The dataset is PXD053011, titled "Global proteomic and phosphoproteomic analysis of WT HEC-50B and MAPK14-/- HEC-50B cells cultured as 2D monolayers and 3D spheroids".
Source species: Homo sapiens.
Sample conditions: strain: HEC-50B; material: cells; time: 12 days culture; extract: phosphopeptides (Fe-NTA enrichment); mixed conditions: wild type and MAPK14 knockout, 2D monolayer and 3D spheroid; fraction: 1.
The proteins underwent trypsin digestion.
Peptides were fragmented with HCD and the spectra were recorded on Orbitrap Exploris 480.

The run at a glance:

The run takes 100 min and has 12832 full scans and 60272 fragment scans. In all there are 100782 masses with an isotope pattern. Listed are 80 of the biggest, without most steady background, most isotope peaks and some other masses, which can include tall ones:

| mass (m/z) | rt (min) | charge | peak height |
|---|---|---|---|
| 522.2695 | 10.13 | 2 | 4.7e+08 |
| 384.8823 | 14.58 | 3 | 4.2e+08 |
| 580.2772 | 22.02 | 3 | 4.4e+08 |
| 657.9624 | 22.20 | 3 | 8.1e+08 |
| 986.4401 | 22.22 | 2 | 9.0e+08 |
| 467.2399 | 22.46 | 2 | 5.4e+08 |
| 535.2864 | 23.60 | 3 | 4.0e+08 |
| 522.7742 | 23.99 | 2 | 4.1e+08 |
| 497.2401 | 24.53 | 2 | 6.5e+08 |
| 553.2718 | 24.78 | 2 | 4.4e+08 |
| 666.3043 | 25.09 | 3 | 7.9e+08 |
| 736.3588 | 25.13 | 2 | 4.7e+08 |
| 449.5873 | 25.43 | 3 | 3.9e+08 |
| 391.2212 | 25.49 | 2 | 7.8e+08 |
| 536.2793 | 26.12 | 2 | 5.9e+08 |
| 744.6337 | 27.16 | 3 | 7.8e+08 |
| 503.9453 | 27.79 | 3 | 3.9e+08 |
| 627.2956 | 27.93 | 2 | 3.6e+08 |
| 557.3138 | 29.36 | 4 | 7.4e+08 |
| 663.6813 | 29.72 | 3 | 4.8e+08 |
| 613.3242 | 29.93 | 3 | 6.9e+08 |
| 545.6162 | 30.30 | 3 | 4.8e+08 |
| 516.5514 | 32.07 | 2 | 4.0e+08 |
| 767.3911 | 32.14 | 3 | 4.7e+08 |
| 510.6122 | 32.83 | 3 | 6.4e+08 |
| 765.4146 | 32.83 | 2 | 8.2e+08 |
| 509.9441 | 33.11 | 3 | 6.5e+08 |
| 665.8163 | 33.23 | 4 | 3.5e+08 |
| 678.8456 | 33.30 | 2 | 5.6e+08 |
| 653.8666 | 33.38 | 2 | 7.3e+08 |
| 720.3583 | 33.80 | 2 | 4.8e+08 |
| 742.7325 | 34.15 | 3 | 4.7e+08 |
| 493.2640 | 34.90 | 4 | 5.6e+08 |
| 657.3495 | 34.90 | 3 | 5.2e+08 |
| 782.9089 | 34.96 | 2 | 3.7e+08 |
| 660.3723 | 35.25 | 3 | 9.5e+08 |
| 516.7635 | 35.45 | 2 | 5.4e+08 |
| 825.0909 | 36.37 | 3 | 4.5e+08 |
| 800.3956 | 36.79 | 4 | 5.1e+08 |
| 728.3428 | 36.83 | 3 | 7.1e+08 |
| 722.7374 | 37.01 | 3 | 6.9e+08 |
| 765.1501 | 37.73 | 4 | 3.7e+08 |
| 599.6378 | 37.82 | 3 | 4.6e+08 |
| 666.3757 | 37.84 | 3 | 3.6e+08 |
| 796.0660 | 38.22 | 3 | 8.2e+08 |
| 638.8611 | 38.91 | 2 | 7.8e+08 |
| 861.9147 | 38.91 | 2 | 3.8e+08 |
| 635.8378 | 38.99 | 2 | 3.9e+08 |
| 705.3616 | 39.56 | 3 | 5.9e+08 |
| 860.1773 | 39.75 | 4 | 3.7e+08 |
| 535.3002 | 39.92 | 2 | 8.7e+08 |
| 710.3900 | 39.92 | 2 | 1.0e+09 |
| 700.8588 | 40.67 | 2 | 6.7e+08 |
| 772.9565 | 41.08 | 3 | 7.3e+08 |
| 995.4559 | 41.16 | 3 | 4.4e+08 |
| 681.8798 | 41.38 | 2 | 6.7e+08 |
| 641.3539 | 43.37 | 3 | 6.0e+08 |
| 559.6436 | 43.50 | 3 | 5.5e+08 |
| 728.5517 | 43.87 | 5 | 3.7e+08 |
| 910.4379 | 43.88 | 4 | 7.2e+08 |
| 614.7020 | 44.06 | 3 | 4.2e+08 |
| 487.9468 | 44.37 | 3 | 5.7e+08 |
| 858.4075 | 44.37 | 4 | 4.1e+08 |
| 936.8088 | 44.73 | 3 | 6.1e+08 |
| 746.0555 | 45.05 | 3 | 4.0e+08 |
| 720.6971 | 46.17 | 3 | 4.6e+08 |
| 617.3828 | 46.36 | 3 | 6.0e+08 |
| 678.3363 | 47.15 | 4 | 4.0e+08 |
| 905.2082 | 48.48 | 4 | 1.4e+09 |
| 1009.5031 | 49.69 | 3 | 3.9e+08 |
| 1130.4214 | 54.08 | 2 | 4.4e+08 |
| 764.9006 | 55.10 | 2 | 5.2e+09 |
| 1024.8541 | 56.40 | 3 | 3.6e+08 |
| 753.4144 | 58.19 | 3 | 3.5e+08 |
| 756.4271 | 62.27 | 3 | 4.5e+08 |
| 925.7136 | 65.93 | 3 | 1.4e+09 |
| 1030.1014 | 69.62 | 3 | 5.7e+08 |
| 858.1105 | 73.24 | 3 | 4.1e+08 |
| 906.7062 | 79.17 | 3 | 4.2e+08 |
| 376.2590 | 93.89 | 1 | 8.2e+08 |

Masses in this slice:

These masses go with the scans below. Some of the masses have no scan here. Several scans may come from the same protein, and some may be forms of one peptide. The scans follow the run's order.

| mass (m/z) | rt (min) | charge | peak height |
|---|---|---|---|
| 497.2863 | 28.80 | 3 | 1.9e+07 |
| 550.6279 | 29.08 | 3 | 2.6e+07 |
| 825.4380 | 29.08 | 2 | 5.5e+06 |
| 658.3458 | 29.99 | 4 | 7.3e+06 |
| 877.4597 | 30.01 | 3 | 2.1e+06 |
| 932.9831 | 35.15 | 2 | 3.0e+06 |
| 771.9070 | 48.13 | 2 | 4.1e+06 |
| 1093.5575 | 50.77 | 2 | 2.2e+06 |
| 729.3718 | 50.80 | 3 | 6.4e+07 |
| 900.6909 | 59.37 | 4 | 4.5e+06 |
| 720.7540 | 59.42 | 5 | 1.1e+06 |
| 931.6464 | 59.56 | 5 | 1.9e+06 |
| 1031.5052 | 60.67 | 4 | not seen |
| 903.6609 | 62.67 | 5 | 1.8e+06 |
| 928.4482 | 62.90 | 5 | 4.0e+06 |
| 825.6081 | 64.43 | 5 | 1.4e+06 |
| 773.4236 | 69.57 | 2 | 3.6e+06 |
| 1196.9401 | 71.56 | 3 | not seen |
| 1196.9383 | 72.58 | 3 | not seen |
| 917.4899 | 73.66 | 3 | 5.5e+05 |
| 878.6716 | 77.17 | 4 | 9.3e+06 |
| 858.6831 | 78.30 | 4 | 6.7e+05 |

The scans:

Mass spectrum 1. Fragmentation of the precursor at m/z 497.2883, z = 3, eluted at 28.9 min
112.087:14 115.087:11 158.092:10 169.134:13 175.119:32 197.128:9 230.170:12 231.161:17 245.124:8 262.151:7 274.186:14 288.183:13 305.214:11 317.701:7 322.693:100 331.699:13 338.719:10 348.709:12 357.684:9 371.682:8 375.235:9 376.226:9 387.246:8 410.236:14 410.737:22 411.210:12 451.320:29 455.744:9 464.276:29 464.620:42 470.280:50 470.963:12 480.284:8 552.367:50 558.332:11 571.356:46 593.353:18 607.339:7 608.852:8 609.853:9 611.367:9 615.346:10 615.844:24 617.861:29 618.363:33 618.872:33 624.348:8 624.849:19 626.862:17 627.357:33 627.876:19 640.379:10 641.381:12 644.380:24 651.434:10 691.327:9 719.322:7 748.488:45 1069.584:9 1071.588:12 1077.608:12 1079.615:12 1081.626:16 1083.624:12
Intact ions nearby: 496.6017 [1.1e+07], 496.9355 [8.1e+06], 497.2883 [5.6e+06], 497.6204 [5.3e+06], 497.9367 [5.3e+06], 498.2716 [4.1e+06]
Likeliest peptide: [+304.2071]-RNS[+79.9663]PVTK[+304.2071]
Probability correct: 90%
Matched peaks: immonium R-NH3 = 112.087; b1++ = 231.161; b2++ = 288.183; tag ion = 305.214; b3-H3PO4++ = 322.693; b3++ = 371.682; y1 = 451.320; precursor-H3PO4+++ = 464.620; y2 = 552.367; b2-NH3 = 558.332; b3-H3PO4 = 644.380; y3 = 651.434; y4 = 748.488

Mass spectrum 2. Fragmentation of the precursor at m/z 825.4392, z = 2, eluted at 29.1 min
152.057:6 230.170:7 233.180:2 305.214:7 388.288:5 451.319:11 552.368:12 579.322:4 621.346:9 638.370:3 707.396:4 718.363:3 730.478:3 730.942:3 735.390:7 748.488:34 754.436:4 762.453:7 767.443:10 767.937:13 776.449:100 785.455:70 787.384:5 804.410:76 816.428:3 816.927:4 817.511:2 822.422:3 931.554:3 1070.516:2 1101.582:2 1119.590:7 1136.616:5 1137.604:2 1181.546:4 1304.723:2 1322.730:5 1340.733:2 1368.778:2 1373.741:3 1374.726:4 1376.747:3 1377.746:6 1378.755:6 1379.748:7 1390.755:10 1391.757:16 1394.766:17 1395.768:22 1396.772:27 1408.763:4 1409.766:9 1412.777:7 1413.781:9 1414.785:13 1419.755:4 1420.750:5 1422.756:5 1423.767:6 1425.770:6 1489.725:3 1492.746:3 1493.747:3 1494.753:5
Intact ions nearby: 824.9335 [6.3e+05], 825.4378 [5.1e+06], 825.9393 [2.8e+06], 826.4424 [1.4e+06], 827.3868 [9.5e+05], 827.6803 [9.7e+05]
Compared with scan 1, this peptide measures about 160.02 Da heavier. Recurring here: scan 1's y1, y2 and y4.
Likeliest peptide: [+304.2071]-C[+57.0215]RNS[+79.9663]PVTK[+304.2071]
Probability correct: 99%
Matched peaks: tag ion = 305.214; y1 = 451.319; y2 = 552.368; b2 = 621.346; a3 = 707.396; b3-NH3 = 718.363; y4-H2O = 730.478; b3 = 735.390; y4 = 748.488; precursor-H3PO4++ = 776.449; b4-H3PO4 = 804.410; precursor-H2O++ = 816.428; precursor-NH3++ = 816.927; y5-H3PO4 = 817.511; y6-H3PO4 = 931.554; b7-H3PO4 = 1101.582; b7-H2O = 1181.546

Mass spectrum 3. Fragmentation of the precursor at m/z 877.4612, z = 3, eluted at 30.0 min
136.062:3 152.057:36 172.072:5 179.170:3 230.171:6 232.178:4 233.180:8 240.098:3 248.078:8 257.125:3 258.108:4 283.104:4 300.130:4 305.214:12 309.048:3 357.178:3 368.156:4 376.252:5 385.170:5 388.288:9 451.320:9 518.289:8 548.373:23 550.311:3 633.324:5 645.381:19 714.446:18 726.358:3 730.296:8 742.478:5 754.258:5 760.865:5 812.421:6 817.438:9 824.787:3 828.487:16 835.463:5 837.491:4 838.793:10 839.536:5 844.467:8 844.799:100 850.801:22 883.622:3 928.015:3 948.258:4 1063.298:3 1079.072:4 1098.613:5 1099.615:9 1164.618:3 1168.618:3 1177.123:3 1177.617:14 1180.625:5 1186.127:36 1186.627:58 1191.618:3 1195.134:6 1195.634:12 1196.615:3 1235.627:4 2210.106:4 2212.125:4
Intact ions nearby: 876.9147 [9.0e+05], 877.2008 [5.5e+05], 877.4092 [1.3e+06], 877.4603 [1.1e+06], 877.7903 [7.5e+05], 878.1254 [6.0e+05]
Likeliest peptide: [+304.2071]-ASTNSETNRGES[+79.9663]EK[+304.2071]K[+304.2071]
Probability correct: 95%
Matched peaks: tag ion = 305.214; b1 = 376.252; y1 = 451.320; b9++ = 633.324; b11++ = 726.358; b12-H3PO4++ = 760.865; precursor-H3PO4+++ = 844.799; y2 = 883.622; y11-H3PO4++ = 928.015; y14-H3PO4++ = 1079.072

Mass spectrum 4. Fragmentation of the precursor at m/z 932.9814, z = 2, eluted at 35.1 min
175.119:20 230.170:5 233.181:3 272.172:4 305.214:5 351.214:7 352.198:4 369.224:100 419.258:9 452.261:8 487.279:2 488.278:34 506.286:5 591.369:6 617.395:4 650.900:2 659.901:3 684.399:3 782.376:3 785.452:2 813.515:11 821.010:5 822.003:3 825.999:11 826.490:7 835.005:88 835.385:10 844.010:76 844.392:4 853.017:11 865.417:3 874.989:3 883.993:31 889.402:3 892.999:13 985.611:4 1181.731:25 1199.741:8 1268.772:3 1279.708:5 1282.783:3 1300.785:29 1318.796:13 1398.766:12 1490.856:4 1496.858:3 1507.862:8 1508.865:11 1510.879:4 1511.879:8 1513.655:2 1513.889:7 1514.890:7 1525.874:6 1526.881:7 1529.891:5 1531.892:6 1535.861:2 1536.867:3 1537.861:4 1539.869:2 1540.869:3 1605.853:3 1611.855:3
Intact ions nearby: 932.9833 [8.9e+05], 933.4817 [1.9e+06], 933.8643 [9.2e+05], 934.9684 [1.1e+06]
Likeliest peptide: [+304.2071]-NS[+79.9663]PVTK[+304.2071]T[+79.9663]PPR
Probability correct: 99%
Matched peaks: y1 = 175.119; y2 = 272.172; tag ion = 305.214; y3-H2O = 351.214; y3-NH3 = 352.198; y3 = 369.224; b1 = 419.258; y4-H3PO4 = 452.261; b2-H3PO4 = 488.278; y8-H3PO4++ = 591.369; b4-H3PO4 = 684.399; b4 = 782.376; b5-H3PO4 = 785.452; b5-H2O = 865.417; precursor-H3PO4++ = 883.993; y6-H3PO4 = 985.611; y8-H3PO4 = 1181.731; y8 = 1279.708; b7-H3PO4 = 1398.766

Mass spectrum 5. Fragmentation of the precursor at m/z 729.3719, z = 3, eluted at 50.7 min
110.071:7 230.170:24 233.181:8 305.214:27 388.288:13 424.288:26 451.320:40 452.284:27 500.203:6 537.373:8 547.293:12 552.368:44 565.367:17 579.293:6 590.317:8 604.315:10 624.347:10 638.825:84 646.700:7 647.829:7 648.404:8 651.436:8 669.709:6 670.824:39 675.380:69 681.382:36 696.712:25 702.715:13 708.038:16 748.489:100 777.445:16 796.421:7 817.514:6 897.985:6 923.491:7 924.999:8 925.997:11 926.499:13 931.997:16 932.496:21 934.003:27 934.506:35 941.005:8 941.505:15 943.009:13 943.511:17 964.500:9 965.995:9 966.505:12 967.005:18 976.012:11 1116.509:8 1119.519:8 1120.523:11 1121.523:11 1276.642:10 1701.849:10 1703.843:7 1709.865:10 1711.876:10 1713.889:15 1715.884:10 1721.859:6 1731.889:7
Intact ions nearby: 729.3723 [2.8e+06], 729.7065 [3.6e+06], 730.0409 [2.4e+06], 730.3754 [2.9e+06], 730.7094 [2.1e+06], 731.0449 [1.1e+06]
Compared with scan 2, the neutral mass is about 536.23 Da heavier. Recurring here: scan 2's y1, y2 and y4.
Likeliest peptide: [+304.2071]-FLM[+15.9949]EC[+57.0215]RNS[+79.9663]PVTK[+304.2071]
Probability correct: 99%
Matched peaks: tag ion = 305.214; a1 = 424.288; y1 = 451.320; b1 = 452.284; a2 = 537.373; y2 = 552.368; b2 = 565.367; b6++ = 579.293; y8-H3PO4++ = 624.347; b3-CH4SO = 648.404; y3 = 651.436; b8-H3PO4++ = 670.824; precursor-H3PO4+++ = 696.712; precursor-CH4SO+++ = 708.038; y4 = 748.489; b4-CH4SO = 777.445; y5-H3PO4 = 817.514

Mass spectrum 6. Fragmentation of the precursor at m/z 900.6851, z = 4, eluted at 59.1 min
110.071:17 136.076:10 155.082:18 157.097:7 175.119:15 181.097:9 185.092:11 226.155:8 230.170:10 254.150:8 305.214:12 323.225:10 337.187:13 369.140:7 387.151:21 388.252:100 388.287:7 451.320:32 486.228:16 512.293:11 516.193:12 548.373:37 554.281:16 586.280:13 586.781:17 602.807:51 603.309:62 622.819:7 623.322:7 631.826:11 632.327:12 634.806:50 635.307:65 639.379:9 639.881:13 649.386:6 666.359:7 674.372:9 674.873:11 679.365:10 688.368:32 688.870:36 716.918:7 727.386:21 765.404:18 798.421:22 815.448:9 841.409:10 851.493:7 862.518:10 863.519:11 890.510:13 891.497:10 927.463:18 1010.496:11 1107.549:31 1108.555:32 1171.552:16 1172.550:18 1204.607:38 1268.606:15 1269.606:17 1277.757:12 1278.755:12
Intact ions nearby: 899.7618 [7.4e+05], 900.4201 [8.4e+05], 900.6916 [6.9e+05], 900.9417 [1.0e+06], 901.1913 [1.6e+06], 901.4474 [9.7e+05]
Likeliest peptide: [+304.2071]-T[+79.9663]PPRDLPTIPGVTSPSSDEPPM[+15.9949]EASQSHLR
Probability correct: 90%
Matched peaks: immonium H = 110.071; y1 = 175.119; internal PGV = 254.150; tag ion = 305.214; internal PSSD = 387.151; b1 = 486.228; y4 = 512.293; internal PSSDE = 516.193; y10-CH4SO++ = 554.281; y10++ = 586.280; y10++ 13C = 586.781; y11-CH4SO++ = 602.807; y11-CH4SO++ 13C = 603.309; b8-H2O++ = 622.819; y5-NH3 = 623.322; b8++ = 631.826; b8++ 13C = 632.327; y11++ = 634.806; y11++ 13C = 635.307; b9-H3PO4++ = 639.379; b9-H3PO4++ 13C = 639.881; b9-H2O++ = 679.365; b9++ = 688.368; b9++ 13C = 688.870; y6 = 727.386; b11++ = 765.404; y7 = 798.421; y8 = 927.463; y9-CH4SO = 1010.496; y10-CH4SO = 1107.549; y10-CH4SO 13C = 1108.555; y10 = 1171.552; y10 13C = 1172.550; y11-CH4SO = 1204.607; y11 = 1268.606; y11 13C = 1269.606; b9-H3PO4 = 1277.757; b9-H3PO4 13C = 1278.755

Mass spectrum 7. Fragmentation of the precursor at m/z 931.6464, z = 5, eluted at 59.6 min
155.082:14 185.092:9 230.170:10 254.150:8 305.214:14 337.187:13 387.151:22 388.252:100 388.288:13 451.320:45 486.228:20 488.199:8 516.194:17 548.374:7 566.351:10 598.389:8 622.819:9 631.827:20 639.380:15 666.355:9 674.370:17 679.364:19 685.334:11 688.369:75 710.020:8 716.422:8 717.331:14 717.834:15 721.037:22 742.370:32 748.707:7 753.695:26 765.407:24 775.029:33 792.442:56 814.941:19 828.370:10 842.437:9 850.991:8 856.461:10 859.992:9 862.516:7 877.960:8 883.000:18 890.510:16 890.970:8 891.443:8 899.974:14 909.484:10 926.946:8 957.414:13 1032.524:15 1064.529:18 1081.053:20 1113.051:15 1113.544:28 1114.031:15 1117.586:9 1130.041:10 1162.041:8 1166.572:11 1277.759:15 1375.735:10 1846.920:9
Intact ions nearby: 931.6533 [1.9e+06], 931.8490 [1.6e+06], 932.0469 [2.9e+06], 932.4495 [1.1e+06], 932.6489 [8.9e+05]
Compared with scan 6, the neutral mass is about 1054.48 Da heavier. Recurring here: scan 6's b1, b8++, b9++ and b11++. Shifted by that mass, divided by the ion's charge: scan 6's y11++ to 1162.041 (y17++ here).
Likeliest peptide: [+304.2071]-T[+79.9663]PPRDLPTIPGVTSPSSDEPPM[+15.9949]EASQSHLRNS[+79.9663]PEDK[+304.2071]
Probability correct: 65%
Alternatives: [+304.2071]-T[+79.9663]PPRDLPTIPGVTSPSSDEPPM[+15.9949]EASQS[+79.9663]HLRNSPEDK[+304.2071], probability 15%; [+304.2071]-T[+79.9663]PPRDLPTIPGVTSPSSDEPPM[+15.9949]EAS[+79.9663]QSHLRNSPEDK[+304.2071], probability 10%
Same sequence; the site is what is uncertain.
Matched peaks, taking the likeliest candidate: internal PG = 155.082; internal SP = 185.092; internal PGV = 254.150; tag ion = 305.214; internal PSSD = 387.151; y1 = 451.320; b1 = 486.228; internal PSSDE = 516.194; y2 = 566.351; b8-H2O++ = 622.819; b8++ = 631.827; b9-H3PO4++ = 639.380; b9-H2O++ = 679.364; b9++ = 688.369; b11-H3PO4++ = 716.422; b11++ = 765.407; y17+++ = 775.029; y4 = 792.442; b12++ = 814.941; y12-H3PO4++ = 842.437; b13-H2O++ = 856.461; b14-H3PO4++ = 859.992; y13-H3PO4++ = 877.960; b14-H2O++ = 899.974; y13++ = 926.946; y17-H3PO4++ = 1113.051; y17-H3PO4++ 13C = 1113.544; b19-H3PO4++ = 1117.586; y17-CH4SO++ = 1130.041; y17++ = 1162.041; b19++ = 1166.572; b9-H3PO4 = 1277.759; b9 = 1375.735

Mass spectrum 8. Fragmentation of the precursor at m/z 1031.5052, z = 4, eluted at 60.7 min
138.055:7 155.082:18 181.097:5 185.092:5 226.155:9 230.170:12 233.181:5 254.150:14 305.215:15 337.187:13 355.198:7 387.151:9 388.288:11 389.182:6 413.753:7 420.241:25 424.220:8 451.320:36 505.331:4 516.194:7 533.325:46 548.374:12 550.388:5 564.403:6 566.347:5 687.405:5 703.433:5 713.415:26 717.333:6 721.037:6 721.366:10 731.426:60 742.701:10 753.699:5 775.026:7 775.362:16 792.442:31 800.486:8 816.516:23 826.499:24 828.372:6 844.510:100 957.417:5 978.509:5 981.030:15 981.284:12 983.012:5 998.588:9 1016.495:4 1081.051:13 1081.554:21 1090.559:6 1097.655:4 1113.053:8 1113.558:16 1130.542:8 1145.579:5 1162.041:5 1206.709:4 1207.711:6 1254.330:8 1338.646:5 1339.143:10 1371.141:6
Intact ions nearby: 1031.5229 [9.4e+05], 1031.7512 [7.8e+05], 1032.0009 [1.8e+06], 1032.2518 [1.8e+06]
Likeliest peptide: [+304.2071]-DLPTIPGVTSPSSDEPPM[+15.9949]EASQSHLRNS[+79.9663]PEDK[+304.2071]
Probability correct: 60%
Alternatives: [+304.2071]-DLPTIPGVTSPSSDEPPM[+15.9949]EASQS[+79.9663]HLRNSPEDK[+304.2071], probability 10%; [+304.2071]-DLPTIPGVTSPSSDEPPM[+15.9949]EAS[+79.9663]QSHLRNSPEDK[+304.2071], probability 10%
Same sequence; the site is what is uncertain.
Matched peaks, taking the likeliest candidate: internal PG = 155.082; internal SP = 185.092; internal PGV = 254.150; tag ion = 305.215; internal PGVT = 355.198; internal PSSD = 387.151; b1 = 420.241; y1 = 451.320; a2 = 505.331; internal PSSDE = 516.194; b2 = 533.325; y2 = 566.347; a4 = 703.433; b4-H2O = 713.415; b4 = 731.426; y17+++ = 775.026; y17+++ 13C = 775.362; y4 = 792.442; a5 = 816.516; b5-H2O = 826.499; b5 = 844.510; b7 = 998.588; b8 = 1097.655; y17-H3PO4++ = 1113.053; y17-H3PO4++ 13C = 1113.558; y17++ = 1162.041

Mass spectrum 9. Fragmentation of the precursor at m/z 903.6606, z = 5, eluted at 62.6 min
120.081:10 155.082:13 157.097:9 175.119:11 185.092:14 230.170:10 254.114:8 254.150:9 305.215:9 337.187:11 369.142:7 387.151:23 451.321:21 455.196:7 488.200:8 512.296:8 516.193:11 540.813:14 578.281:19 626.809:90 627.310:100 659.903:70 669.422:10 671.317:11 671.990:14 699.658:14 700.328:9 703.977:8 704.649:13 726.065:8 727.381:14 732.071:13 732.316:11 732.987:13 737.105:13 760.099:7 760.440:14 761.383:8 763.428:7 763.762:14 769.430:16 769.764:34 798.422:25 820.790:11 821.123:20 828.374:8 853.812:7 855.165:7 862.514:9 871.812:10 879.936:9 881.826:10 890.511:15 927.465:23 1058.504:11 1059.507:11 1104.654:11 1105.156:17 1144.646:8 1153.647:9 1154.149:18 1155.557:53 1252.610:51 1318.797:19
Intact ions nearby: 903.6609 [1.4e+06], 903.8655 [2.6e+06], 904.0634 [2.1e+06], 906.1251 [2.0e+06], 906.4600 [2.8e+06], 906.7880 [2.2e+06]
Compared with scan 6, this peptide measures about 914.56 Da heavier. Shared peaks include scan 6's y1, y4, y6, y7 and y8.
Likeliest peptide: [+304.2071]-NS[+79.9663]PVTK[+304.2071]TPPRDLPTIPGVTSPSSDEPPMEASQSHLR
Probability correct: 70%
Alternatives: [+304.2071]-NSPVTK[+304.2071]T[+79.9663]PPRDLPTIPGVTSPSSDEPPMEASQSHLR, probability 15%
Same sequence; the site is what is uncertain.
Matched peaks, taking the likeliest candidate: internal PG = 155.082; internal GV = 157.097; y1 = 175.119; internal SP = 185.092; internal PGV = 254.150; tag ion = 305.215; internal PSSD = 387.151; internal EPPM = 455.196; y4 = 512.296; internal PSSDE = 516.193; y10++ = 578.281; y11++ = 626.809; y11++ 13C = 627.310; b7-H3PO4++ = 659.903; y6 = 727.381; b15+++ = 769.430; b15+++ 13C = 769.764; y7 = 798.422; b17+++ = 820.790; b17+++ 13C = 821.123; b18+++ = 853.812; y8 = 927.465; y9 = 1058.504; y9 13C = 1059.507; b15-H3PO4++ = 1104.654; b15-H3PO4++ 13C = 1105.156; b15-H2O++ = 1144.646; b15++ = 1153.647; b15++ 13C = 1154.149; y10 = 1155.557; y11 = 1252.610; b7-H3PO4 = 1318.797

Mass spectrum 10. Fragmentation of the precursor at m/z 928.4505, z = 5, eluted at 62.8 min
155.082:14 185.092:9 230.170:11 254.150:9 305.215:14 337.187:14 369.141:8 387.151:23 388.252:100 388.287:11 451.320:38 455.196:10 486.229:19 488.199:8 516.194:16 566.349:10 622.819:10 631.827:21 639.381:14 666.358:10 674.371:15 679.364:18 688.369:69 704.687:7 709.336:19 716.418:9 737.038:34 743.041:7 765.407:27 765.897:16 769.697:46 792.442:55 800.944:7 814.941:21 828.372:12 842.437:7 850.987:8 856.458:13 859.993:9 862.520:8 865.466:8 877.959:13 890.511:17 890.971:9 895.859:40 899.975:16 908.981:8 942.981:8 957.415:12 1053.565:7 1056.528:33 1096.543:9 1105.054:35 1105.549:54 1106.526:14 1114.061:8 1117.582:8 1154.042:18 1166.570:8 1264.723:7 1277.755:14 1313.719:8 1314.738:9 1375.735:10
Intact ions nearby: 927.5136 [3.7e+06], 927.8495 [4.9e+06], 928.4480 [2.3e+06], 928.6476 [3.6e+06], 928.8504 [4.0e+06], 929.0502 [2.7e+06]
Relative to scan 6, this peptide measures about 1038.50 Da heavier. Recurring here: that scan's b1, b8++, b9++ and b11++. Moved by the same mass, divided by the ion's charge: that scan's y11++ to 1154.042 (y17++ here).
Likeliest peptide: [+304.2071]-T[+79.9663]PPRDLPTIPGVTSPSSDEPPMEASQSHLRNS[+79.9663]PEDK[+304.2071]
Probability correct: 65%
Alternatives: [+304.2071]-T[+79.9663]PPRDLPTIPGVTSPSSDEPPMEASQS[+79.9663]HLRNSPEDK[+304.2071], probability 15%; [+304.2071]-T[+79.9663]PPRDLPTIPGVTSPSSDEPPMEAS[+79.9663]QSHLRNSPEDK[+304.2071], probability 10%
Same sequence; the site is what is uncertain.
Matched peaks, taking the likeliest candidate: internal PG = 155.082; internal SP = 185.092; internal PGV = 254.150; tag ion = 305.215; internal PSSD = 387.151; y1 = 451.320; internal EPPM = 455.196; b1 = 486.229; internal PSSDE = 516.194; y2 = 566.349; b8-H2O++ = 622.819; b8++ = 631.827; b9-H3PO4++ = 639.381; b9-H2O++ = 679.364; b9++ = 688.369; b11-H3PO4++ = 716.418; b11++ = 765.407; y17+++ = 769.697; y4 = 792.442; b12++ = 814.941; y12-H3PO4++ = 842.437; b13-H2O++ = 856.458; b14-H3PO4++ = 859.993; b13++ = 865.466; y13-H3PO4++ = 877.959; b14-H2O++ = 899.975; b14++ = 908.981; y16-H3PO4++ = 1056.528; y17-H3PO4++ = 1105.054; y17-H3PO4++ 13C = 1105.549; b19-H3PO4++ = 1117.582; y17++ = 1154.042; b19++ = 1166.570; b9-H3PO4 = 1277.755; b9 = 1375.735

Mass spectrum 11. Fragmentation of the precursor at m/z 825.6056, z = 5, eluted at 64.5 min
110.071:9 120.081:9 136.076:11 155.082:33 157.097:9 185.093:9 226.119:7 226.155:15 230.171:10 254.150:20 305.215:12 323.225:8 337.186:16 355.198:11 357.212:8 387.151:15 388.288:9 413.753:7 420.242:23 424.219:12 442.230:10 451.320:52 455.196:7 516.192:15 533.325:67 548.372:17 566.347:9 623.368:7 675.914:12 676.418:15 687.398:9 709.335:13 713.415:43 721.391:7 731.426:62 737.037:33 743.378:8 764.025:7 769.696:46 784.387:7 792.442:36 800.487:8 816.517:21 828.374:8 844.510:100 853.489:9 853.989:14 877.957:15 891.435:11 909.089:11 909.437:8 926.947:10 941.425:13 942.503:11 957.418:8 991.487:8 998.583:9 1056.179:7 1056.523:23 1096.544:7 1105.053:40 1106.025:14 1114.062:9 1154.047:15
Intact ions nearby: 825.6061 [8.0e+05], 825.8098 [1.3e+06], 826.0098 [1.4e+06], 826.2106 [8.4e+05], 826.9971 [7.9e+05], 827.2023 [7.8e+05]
Likeliest peptide: [+304.2071]-DLPTIPGVTSPSSDEPPM[+15.9949]EASQSHLRNS[+79.9663]PEDK[+304.2071] selected as M+1
Probability correct: 60%
Alternatives: [+304.2071]-DLPTIPGVTSPSSDEPPM[+15.9949]EASQS[+79.9663]HLRNSPEDK[+304.2071] selected as M+1, probability 10%; [+304.2071]-DLPTIPGVTSP[+15.9949]SSDEPPMEASQSHLRNS[+79.9663]PEDK[+304.2071] selected as M+1, probability 5%; [+304.2071]-DLPTIPGVTSPSSDEPPM[+15.9949]EAS[+79.9663]QSHLRNSPEDK[+304.2071] selected as M+1, probability 5%
Same sequence; the site is what is uncertain.
Matched peaks, taking the likeliest candidate: immonium H = 110.071; internal PG = 155.082; internal GV = 157.097; internal SP = 185.093; internal PGV = 254.150; tag ion = 305.215; internal PGVT = 355.198; internal PSSD = 387.151; b1 = 420.242; internal PGVTS = 442.230; y1 = 451.320; internal PSSDE = 516.192; b2 = 533.325; y2 = 566.347; b4-H2O = 713.415; b4 = 731.426; y4 = 792.442; a5 = 816.517; b5 = 844.510; y13-H3PO4++ = 877.957; y12++ = 891.435; y13++ = 926.947; y5-H2O = 941.425; b7 = 998.583

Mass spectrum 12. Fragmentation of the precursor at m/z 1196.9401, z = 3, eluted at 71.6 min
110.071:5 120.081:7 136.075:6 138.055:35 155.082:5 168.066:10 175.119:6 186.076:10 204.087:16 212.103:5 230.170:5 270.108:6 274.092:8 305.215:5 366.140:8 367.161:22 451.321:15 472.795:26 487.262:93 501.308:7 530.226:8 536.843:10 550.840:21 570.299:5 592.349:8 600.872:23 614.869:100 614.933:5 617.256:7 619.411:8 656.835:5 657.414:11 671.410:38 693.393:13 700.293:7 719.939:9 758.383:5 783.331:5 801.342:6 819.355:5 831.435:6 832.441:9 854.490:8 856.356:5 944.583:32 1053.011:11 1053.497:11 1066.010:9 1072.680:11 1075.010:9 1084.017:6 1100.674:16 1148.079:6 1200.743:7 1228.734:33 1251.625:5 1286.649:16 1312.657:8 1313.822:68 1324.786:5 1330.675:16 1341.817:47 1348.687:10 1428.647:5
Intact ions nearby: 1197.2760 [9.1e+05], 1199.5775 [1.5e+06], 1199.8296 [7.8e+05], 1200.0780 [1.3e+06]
Likeliest peptide: [+304.2071]-RVVLGDGVQLPPGDYSTTPGGTLFSTT[+79.9663]PGGTR selected as M+1
Probability correct: 85%
Matched peaks: immonium F = 120.081; immonium Y = 136.075; internal PG = 155.082; y1 = 175.119; internal PGG = 212.103; internal PGD = 270.108; tag ion = 305.215; internal PPGD = 367.161; b6++ = 472.795; y5 = 487.262; b7++ = 501.308; internal PPGDY = 530.226; b8++ = 550.840; y6-H3PO4 = 570.299; b9++ = 614.869; internal PPGDYS = 617.256; b10++ = 671.410; b11++ = 719.939; y8-H3PO4 = 758.383; b14++ = 854.490; y8 = 856.356; b6 = 944.583; a8 = 1072.680; y22-H3PO4++ = 1075.010; b8 = 1100.674; a9 = 1200.743; b9 = 1228.734; a10 = 1313.822; b10-NH3 = 1324.786; y14-H3PO4 = 1330.675; b10 = 1341.817; y14 = 1428.647

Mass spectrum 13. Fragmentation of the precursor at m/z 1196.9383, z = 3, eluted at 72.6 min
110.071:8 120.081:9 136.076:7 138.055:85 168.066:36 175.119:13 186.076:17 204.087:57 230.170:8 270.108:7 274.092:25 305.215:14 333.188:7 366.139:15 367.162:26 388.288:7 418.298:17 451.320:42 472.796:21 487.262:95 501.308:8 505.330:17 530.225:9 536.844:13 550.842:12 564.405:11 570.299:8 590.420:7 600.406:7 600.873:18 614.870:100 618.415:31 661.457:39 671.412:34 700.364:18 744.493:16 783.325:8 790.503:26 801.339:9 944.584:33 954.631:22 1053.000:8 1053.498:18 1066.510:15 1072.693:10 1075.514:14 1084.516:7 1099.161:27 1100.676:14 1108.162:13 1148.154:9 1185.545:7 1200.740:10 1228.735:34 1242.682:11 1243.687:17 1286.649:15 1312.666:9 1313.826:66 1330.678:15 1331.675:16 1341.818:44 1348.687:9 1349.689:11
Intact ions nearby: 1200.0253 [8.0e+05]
Likeliest peptide: [+304.2071]-RVVLGDGVQLPPGDYSTTPGGTLFSTT[+79.9663]PGGTR selected as M+1
Probability correct: 40%
Alternatives: [+304.2071]-RVVLGDGVQLPPGDYSTT[+79.9663]PGGTLFSTTPGGTR selected as M+1, probability 20%; [+304.2071]-RVVLGDGVQLPPGDYS[+79.9663]TTPGGTLFSTTPGGTR selected as M+1, probability 15%; [+304.2071]-RVVLGDGVQLPPGDY[+79.9663]STTPGGTLFSTTPGGTR selected as M+1, probability 5%
Same sequence; the site is what is uncertain.
Matched peaks, taking the likeliest candidate: immonium F = 120.081; immonium Y = 136.076; y1 = 175.119; internal PGD = 270.108; tag ion = 305.215; y3 = 333.188; internal PPGD = 367.162; b6++ = 472.796; y5 = 487.262; b7++ = 501.308; internal PPGDY = 530.225; b8++ = 550.842; y6-H3PO4 = 570.299; b9++ = 614.870; b10++ = 671.412; b6 = 944.584; b8 = 1100.676; a9 = 1200.740; b9 = 1228.735; a10 = 1313.826; y14-H3PO4 = 1330.678; y14-H3PO4 13C = 1331.675; b10 = 1341.818

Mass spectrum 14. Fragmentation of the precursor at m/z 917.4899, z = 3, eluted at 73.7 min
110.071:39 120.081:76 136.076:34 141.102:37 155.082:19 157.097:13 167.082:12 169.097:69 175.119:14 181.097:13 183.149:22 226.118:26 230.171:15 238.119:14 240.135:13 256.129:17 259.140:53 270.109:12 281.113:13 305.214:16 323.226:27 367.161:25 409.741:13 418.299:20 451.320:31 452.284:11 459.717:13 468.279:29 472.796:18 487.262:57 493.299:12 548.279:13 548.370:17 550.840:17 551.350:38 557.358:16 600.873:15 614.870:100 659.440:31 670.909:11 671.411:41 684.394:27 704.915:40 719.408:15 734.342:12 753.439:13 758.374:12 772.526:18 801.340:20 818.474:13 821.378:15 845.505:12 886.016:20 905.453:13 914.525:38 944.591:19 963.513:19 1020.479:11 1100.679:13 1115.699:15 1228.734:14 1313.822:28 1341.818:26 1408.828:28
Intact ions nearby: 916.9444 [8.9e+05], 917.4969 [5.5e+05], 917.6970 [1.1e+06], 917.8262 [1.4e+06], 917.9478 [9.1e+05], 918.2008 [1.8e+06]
Likeliest peptide: [+304.2071]-RVVLGDGVQLPPGDYSTTPGGTLF
Probability correct: 70%
Matched peaks: immonium F = 120.081; immonium Y = 136.076; internal TPG-H2O = 238.119; internal TPG = 256.129; internal PGD = 270.109; tag ion = 305.214; internal PPGD = 367.161; b6++ = 472.796; b8++ = 550.840; b9++ = 614.870; b10++ = 671.411; b6 = 944.591; b8 = 1100.679; b9 = 1228.734; a10 = 1313.822; b10 = 1341.818

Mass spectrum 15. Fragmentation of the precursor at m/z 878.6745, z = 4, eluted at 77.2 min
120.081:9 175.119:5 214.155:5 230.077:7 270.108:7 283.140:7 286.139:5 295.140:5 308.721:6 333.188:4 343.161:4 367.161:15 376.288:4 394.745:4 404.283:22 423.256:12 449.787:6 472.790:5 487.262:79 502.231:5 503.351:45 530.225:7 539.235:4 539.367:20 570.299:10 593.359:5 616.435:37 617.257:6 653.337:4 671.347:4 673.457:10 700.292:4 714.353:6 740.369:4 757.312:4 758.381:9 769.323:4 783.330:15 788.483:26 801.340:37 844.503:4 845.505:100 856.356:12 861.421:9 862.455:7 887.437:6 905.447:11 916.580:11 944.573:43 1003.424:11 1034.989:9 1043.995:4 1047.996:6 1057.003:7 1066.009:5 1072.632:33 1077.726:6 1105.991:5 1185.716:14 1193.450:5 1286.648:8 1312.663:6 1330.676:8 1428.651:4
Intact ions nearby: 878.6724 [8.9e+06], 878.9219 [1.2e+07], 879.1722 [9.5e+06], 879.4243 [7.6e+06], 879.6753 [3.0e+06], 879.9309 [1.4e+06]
Likeliest peptide: [+304.2071]-VVLGDGVQLPPGDYSTT[+79.9663]PGGTLFSTT[+79.9663]PGGTR
Probability correct: 55%
Alternatives: [+304.2071]-VVLGDGVQLPPGDYS[+79.9663]TTPGGTLFSTT[+79.9663]PGGTR, probability 20%; [+304.2071]-VVLGDGVQLPPGDYST[+79.9663]TPGGTLFSTT[+79.9663]PGGTR, probability 15%; [+304.2071]-VVLGDGVQLPPGDY[+79.9663]STTPGGTLFSTT[+79.9663]PGGTR, probability 5%
Same sequence; the site is what is uncertain.
Matched peaks, taking the likeliest candidate: immonium F = 120.081; y1 = 175.119; internal GDG = 230.077; internal PGD = 270.108; internal LGD = 286.139; y3 = 333.188; internal LGDG = 343.161; internal PPGD = 367.161; a1 = 376.288; b1 = 404.283; y5 = 487.262; b2 = 503.351; internal PPGDY = 530.225; y6-H3PO4 = 570.299; b3 = 616.435; internal PPGDYS = 617.257; y7-H3PO4 = 671.347; b4 = 673.457; y8-H3PO4 = 758.381; y7 = 769.323; b5 = 788.483; b6 = 845.505; y8 = 856.356; y9-H3PO4 = 905.447; a7 = 916.580; b7 = 944.573; y9 = 1003.424; b8 = 1072.632; b9 = 1185.716; y14-H3PO4 = 1330.676; y14 = 1428.651

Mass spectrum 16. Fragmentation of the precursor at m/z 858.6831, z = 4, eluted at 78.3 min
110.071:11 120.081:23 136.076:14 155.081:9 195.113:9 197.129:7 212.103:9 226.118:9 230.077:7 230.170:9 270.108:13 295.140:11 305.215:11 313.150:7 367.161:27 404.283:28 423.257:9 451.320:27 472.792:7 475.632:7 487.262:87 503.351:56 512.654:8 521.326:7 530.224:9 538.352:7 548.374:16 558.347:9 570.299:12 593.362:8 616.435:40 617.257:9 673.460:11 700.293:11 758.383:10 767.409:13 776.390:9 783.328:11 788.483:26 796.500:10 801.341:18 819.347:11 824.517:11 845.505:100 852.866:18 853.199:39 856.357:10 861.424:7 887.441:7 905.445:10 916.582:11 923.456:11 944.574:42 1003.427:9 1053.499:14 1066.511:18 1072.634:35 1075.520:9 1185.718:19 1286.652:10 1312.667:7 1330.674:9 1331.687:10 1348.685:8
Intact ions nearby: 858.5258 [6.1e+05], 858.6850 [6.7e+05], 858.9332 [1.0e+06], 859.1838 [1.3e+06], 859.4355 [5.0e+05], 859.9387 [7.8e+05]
Likeliest peptide: [+304.2071]-VVLGDGVQLPPGDYSTTPGGTLFSTT[+79.9663]PGGTR
Probability correct: 80%
Matched peaks: immonium F = 120.081; immonium Y = 136.076; internal PG = 155.081; internal PP = 195.113; internal PGG = 212.103; internal GDG = 230.077; internal PGD = 270.108; tag ion = 305.215; internal TPGG = 313.150; internal PPGD = 367.161; b1 = 404.283; y5 = 487.262; b2 = 503.351; internal PPGDY = 530.224; y6-H3PO4 = 570.299; b3 = 616.435; internal PPGDYS = 617.257; b4 = 673.460; y8-H3PO4 = 758.383; b5 = 788.483; b6 = 845.505; y8 = 856.357; y9-H3PO4 = 905.445; a7 = 916.582; b7 = 944.574; y9 = 1003.427; b8 = 1072.634; b9 = 1185.718; y14-H3PO4 = 1330.674; y14-H3PO4 13C = 1331.687

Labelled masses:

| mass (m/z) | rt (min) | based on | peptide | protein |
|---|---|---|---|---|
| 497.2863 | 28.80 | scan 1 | [+304.2071]-RNS[+79.9663]PVTK[+304.2071] | EIF4EBP1 |
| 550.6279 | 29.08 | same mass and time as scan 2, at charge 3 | [+304.2071]-C[+57.0215]RNS[+79.9663]PVTK[+304.2071] | EIF4EBP1 |
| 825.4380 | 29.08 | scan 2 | [+304.2071]-C[+57.0215]RNS[+79.9663]PVTK[+304.2071] | EIF4EBP1 |
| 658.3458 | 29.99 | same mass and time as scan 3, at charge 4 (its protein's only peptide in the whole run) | [+304.2071]-ASTNSETNRGES[+79.9663]EK[+304.2071]K[+304.2071] | MBP (rests on one peptide) |
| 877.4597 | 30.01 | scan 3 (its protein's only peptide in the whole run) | [+304.2071]-ASTNSETNRGES[+79.9663]EK[+304.2071]K[+304.2071] | MBP (rests on one peptide) |
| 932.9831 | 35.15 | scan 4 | [+304.2071]-NS[+79.9663]PVTK[+304.2071]T[+79.9663]PPR | EIF4EBP1 |
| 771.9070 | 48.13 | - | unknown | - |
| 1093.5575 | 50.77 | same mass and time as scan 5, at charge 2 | [+304.2071]-FLM[+15.9949]EC[+57.0215]RNS[+79.9663]PVTK[+304.2071] | EIF4EBP1 |
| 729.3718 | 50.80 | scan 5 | [+304.2071]-FLM[+15.9949]EC[+57.0215]RNS[+79.9663]PVTK[+304.2071] | EIF4EBP1 |
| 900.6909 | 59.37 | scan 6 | [+304.2071]-T[+79.9663]PPRDLPTIPGVTSPSSDEPPM[+15.9949]EASQSHLR | EIF4EBP1 |
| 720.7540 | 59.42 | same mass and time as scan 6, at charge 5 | [+304.2071]-T[+79.9663]PPRDLPTIPGVTSPSSDEPPM[+15.9949]EASQSHLR | EIF4EBP1 |
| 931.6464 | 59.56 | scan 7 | [+304.2071]-T[+79.9663]PPRDLPTIPGVTSPSSDEPPM[+15.9949]EASQSHLRNS[+79.9663]PEDK[+304.2071] (site uncertain) | EIF4EBP1 |
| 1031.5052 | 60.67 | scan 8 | [+304.2071]-DLPTIPGVTSPSSDEPPM[+15.9949]EASQSHLRNS[+79.9663]PEDK[+304.2071] (site uncertain) | EIF4EBP1 |
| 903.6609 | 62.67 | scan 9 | [+304.2071]-NS[+79.9663]PVTK[+304.2071]TPPRDLPTIPGVTSPSSDEPPMEASQSHLR (site uncertain) | EIF4EBP1 |
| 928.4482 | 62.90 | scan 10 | [+304.2071]-T[+79.9663]PPRDLPTIPGVTSPSSDEPPMEASQSHLRNS[+79.9663]PEDK[+304.2071] (site uncertain) | EIF4EBP1 |
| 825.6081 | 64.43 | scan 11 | [+304.2071]-DLPTIPGVTSPSSDEPPM[+15.9949]EASQSHLRNS[+79.9663]PEDK[+304.2071] selected as M+1 (site uncertain) | EIF4EBP1 |
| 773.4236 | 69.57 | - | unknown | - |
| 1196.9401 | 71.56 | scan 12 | [+304.2071]-RVVLGDGVQLPPGDYSTTPGGTLFSTT[+79.9663]PGGTR selected as M+1 | EIF4EBP1 |
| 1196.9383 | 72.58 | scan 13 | [+304.2071]-RVVLGDGVQLPPGDYSTTPGGTLFSTT[+79.9663]PGGTR selected as M+1 (only a guess) | EIF4EBP1, if the peptide is right |
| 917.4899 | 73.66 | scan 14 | [+304.2071]-RVVLGDGVQLPPGDYSTTPGGTLF (uncertain) | EIF4EBP1, if the peptide is right |
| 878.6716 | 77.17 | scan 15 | [+304.2071]-VVLGDGVQLPPGDYSTT[+79.9663]PGGTLFSTT[+79.9663]PGGTR (site uncertain) | EIF4EBP1 |
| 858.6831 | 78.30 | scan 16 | [+304.2071]-VVLGDGVQLPPGDYSTTPGGTLFSTT[+79.9663]PGGTR (uncertain) | EIF4EBP1, if the peptide is right |

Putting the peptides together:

- Scans 1, 2, 4, 5, 6, 7, 8, 9, 10, 11, 12 and 15: 10 peptides of Eukaryotic translation initiation factor 4E-binding protein 1 (EIF4EBP1, Q13541). These scans cover residues 20-51 and 58-105 of its 118 residues. Scans 13, 14 and 16 may belong here too.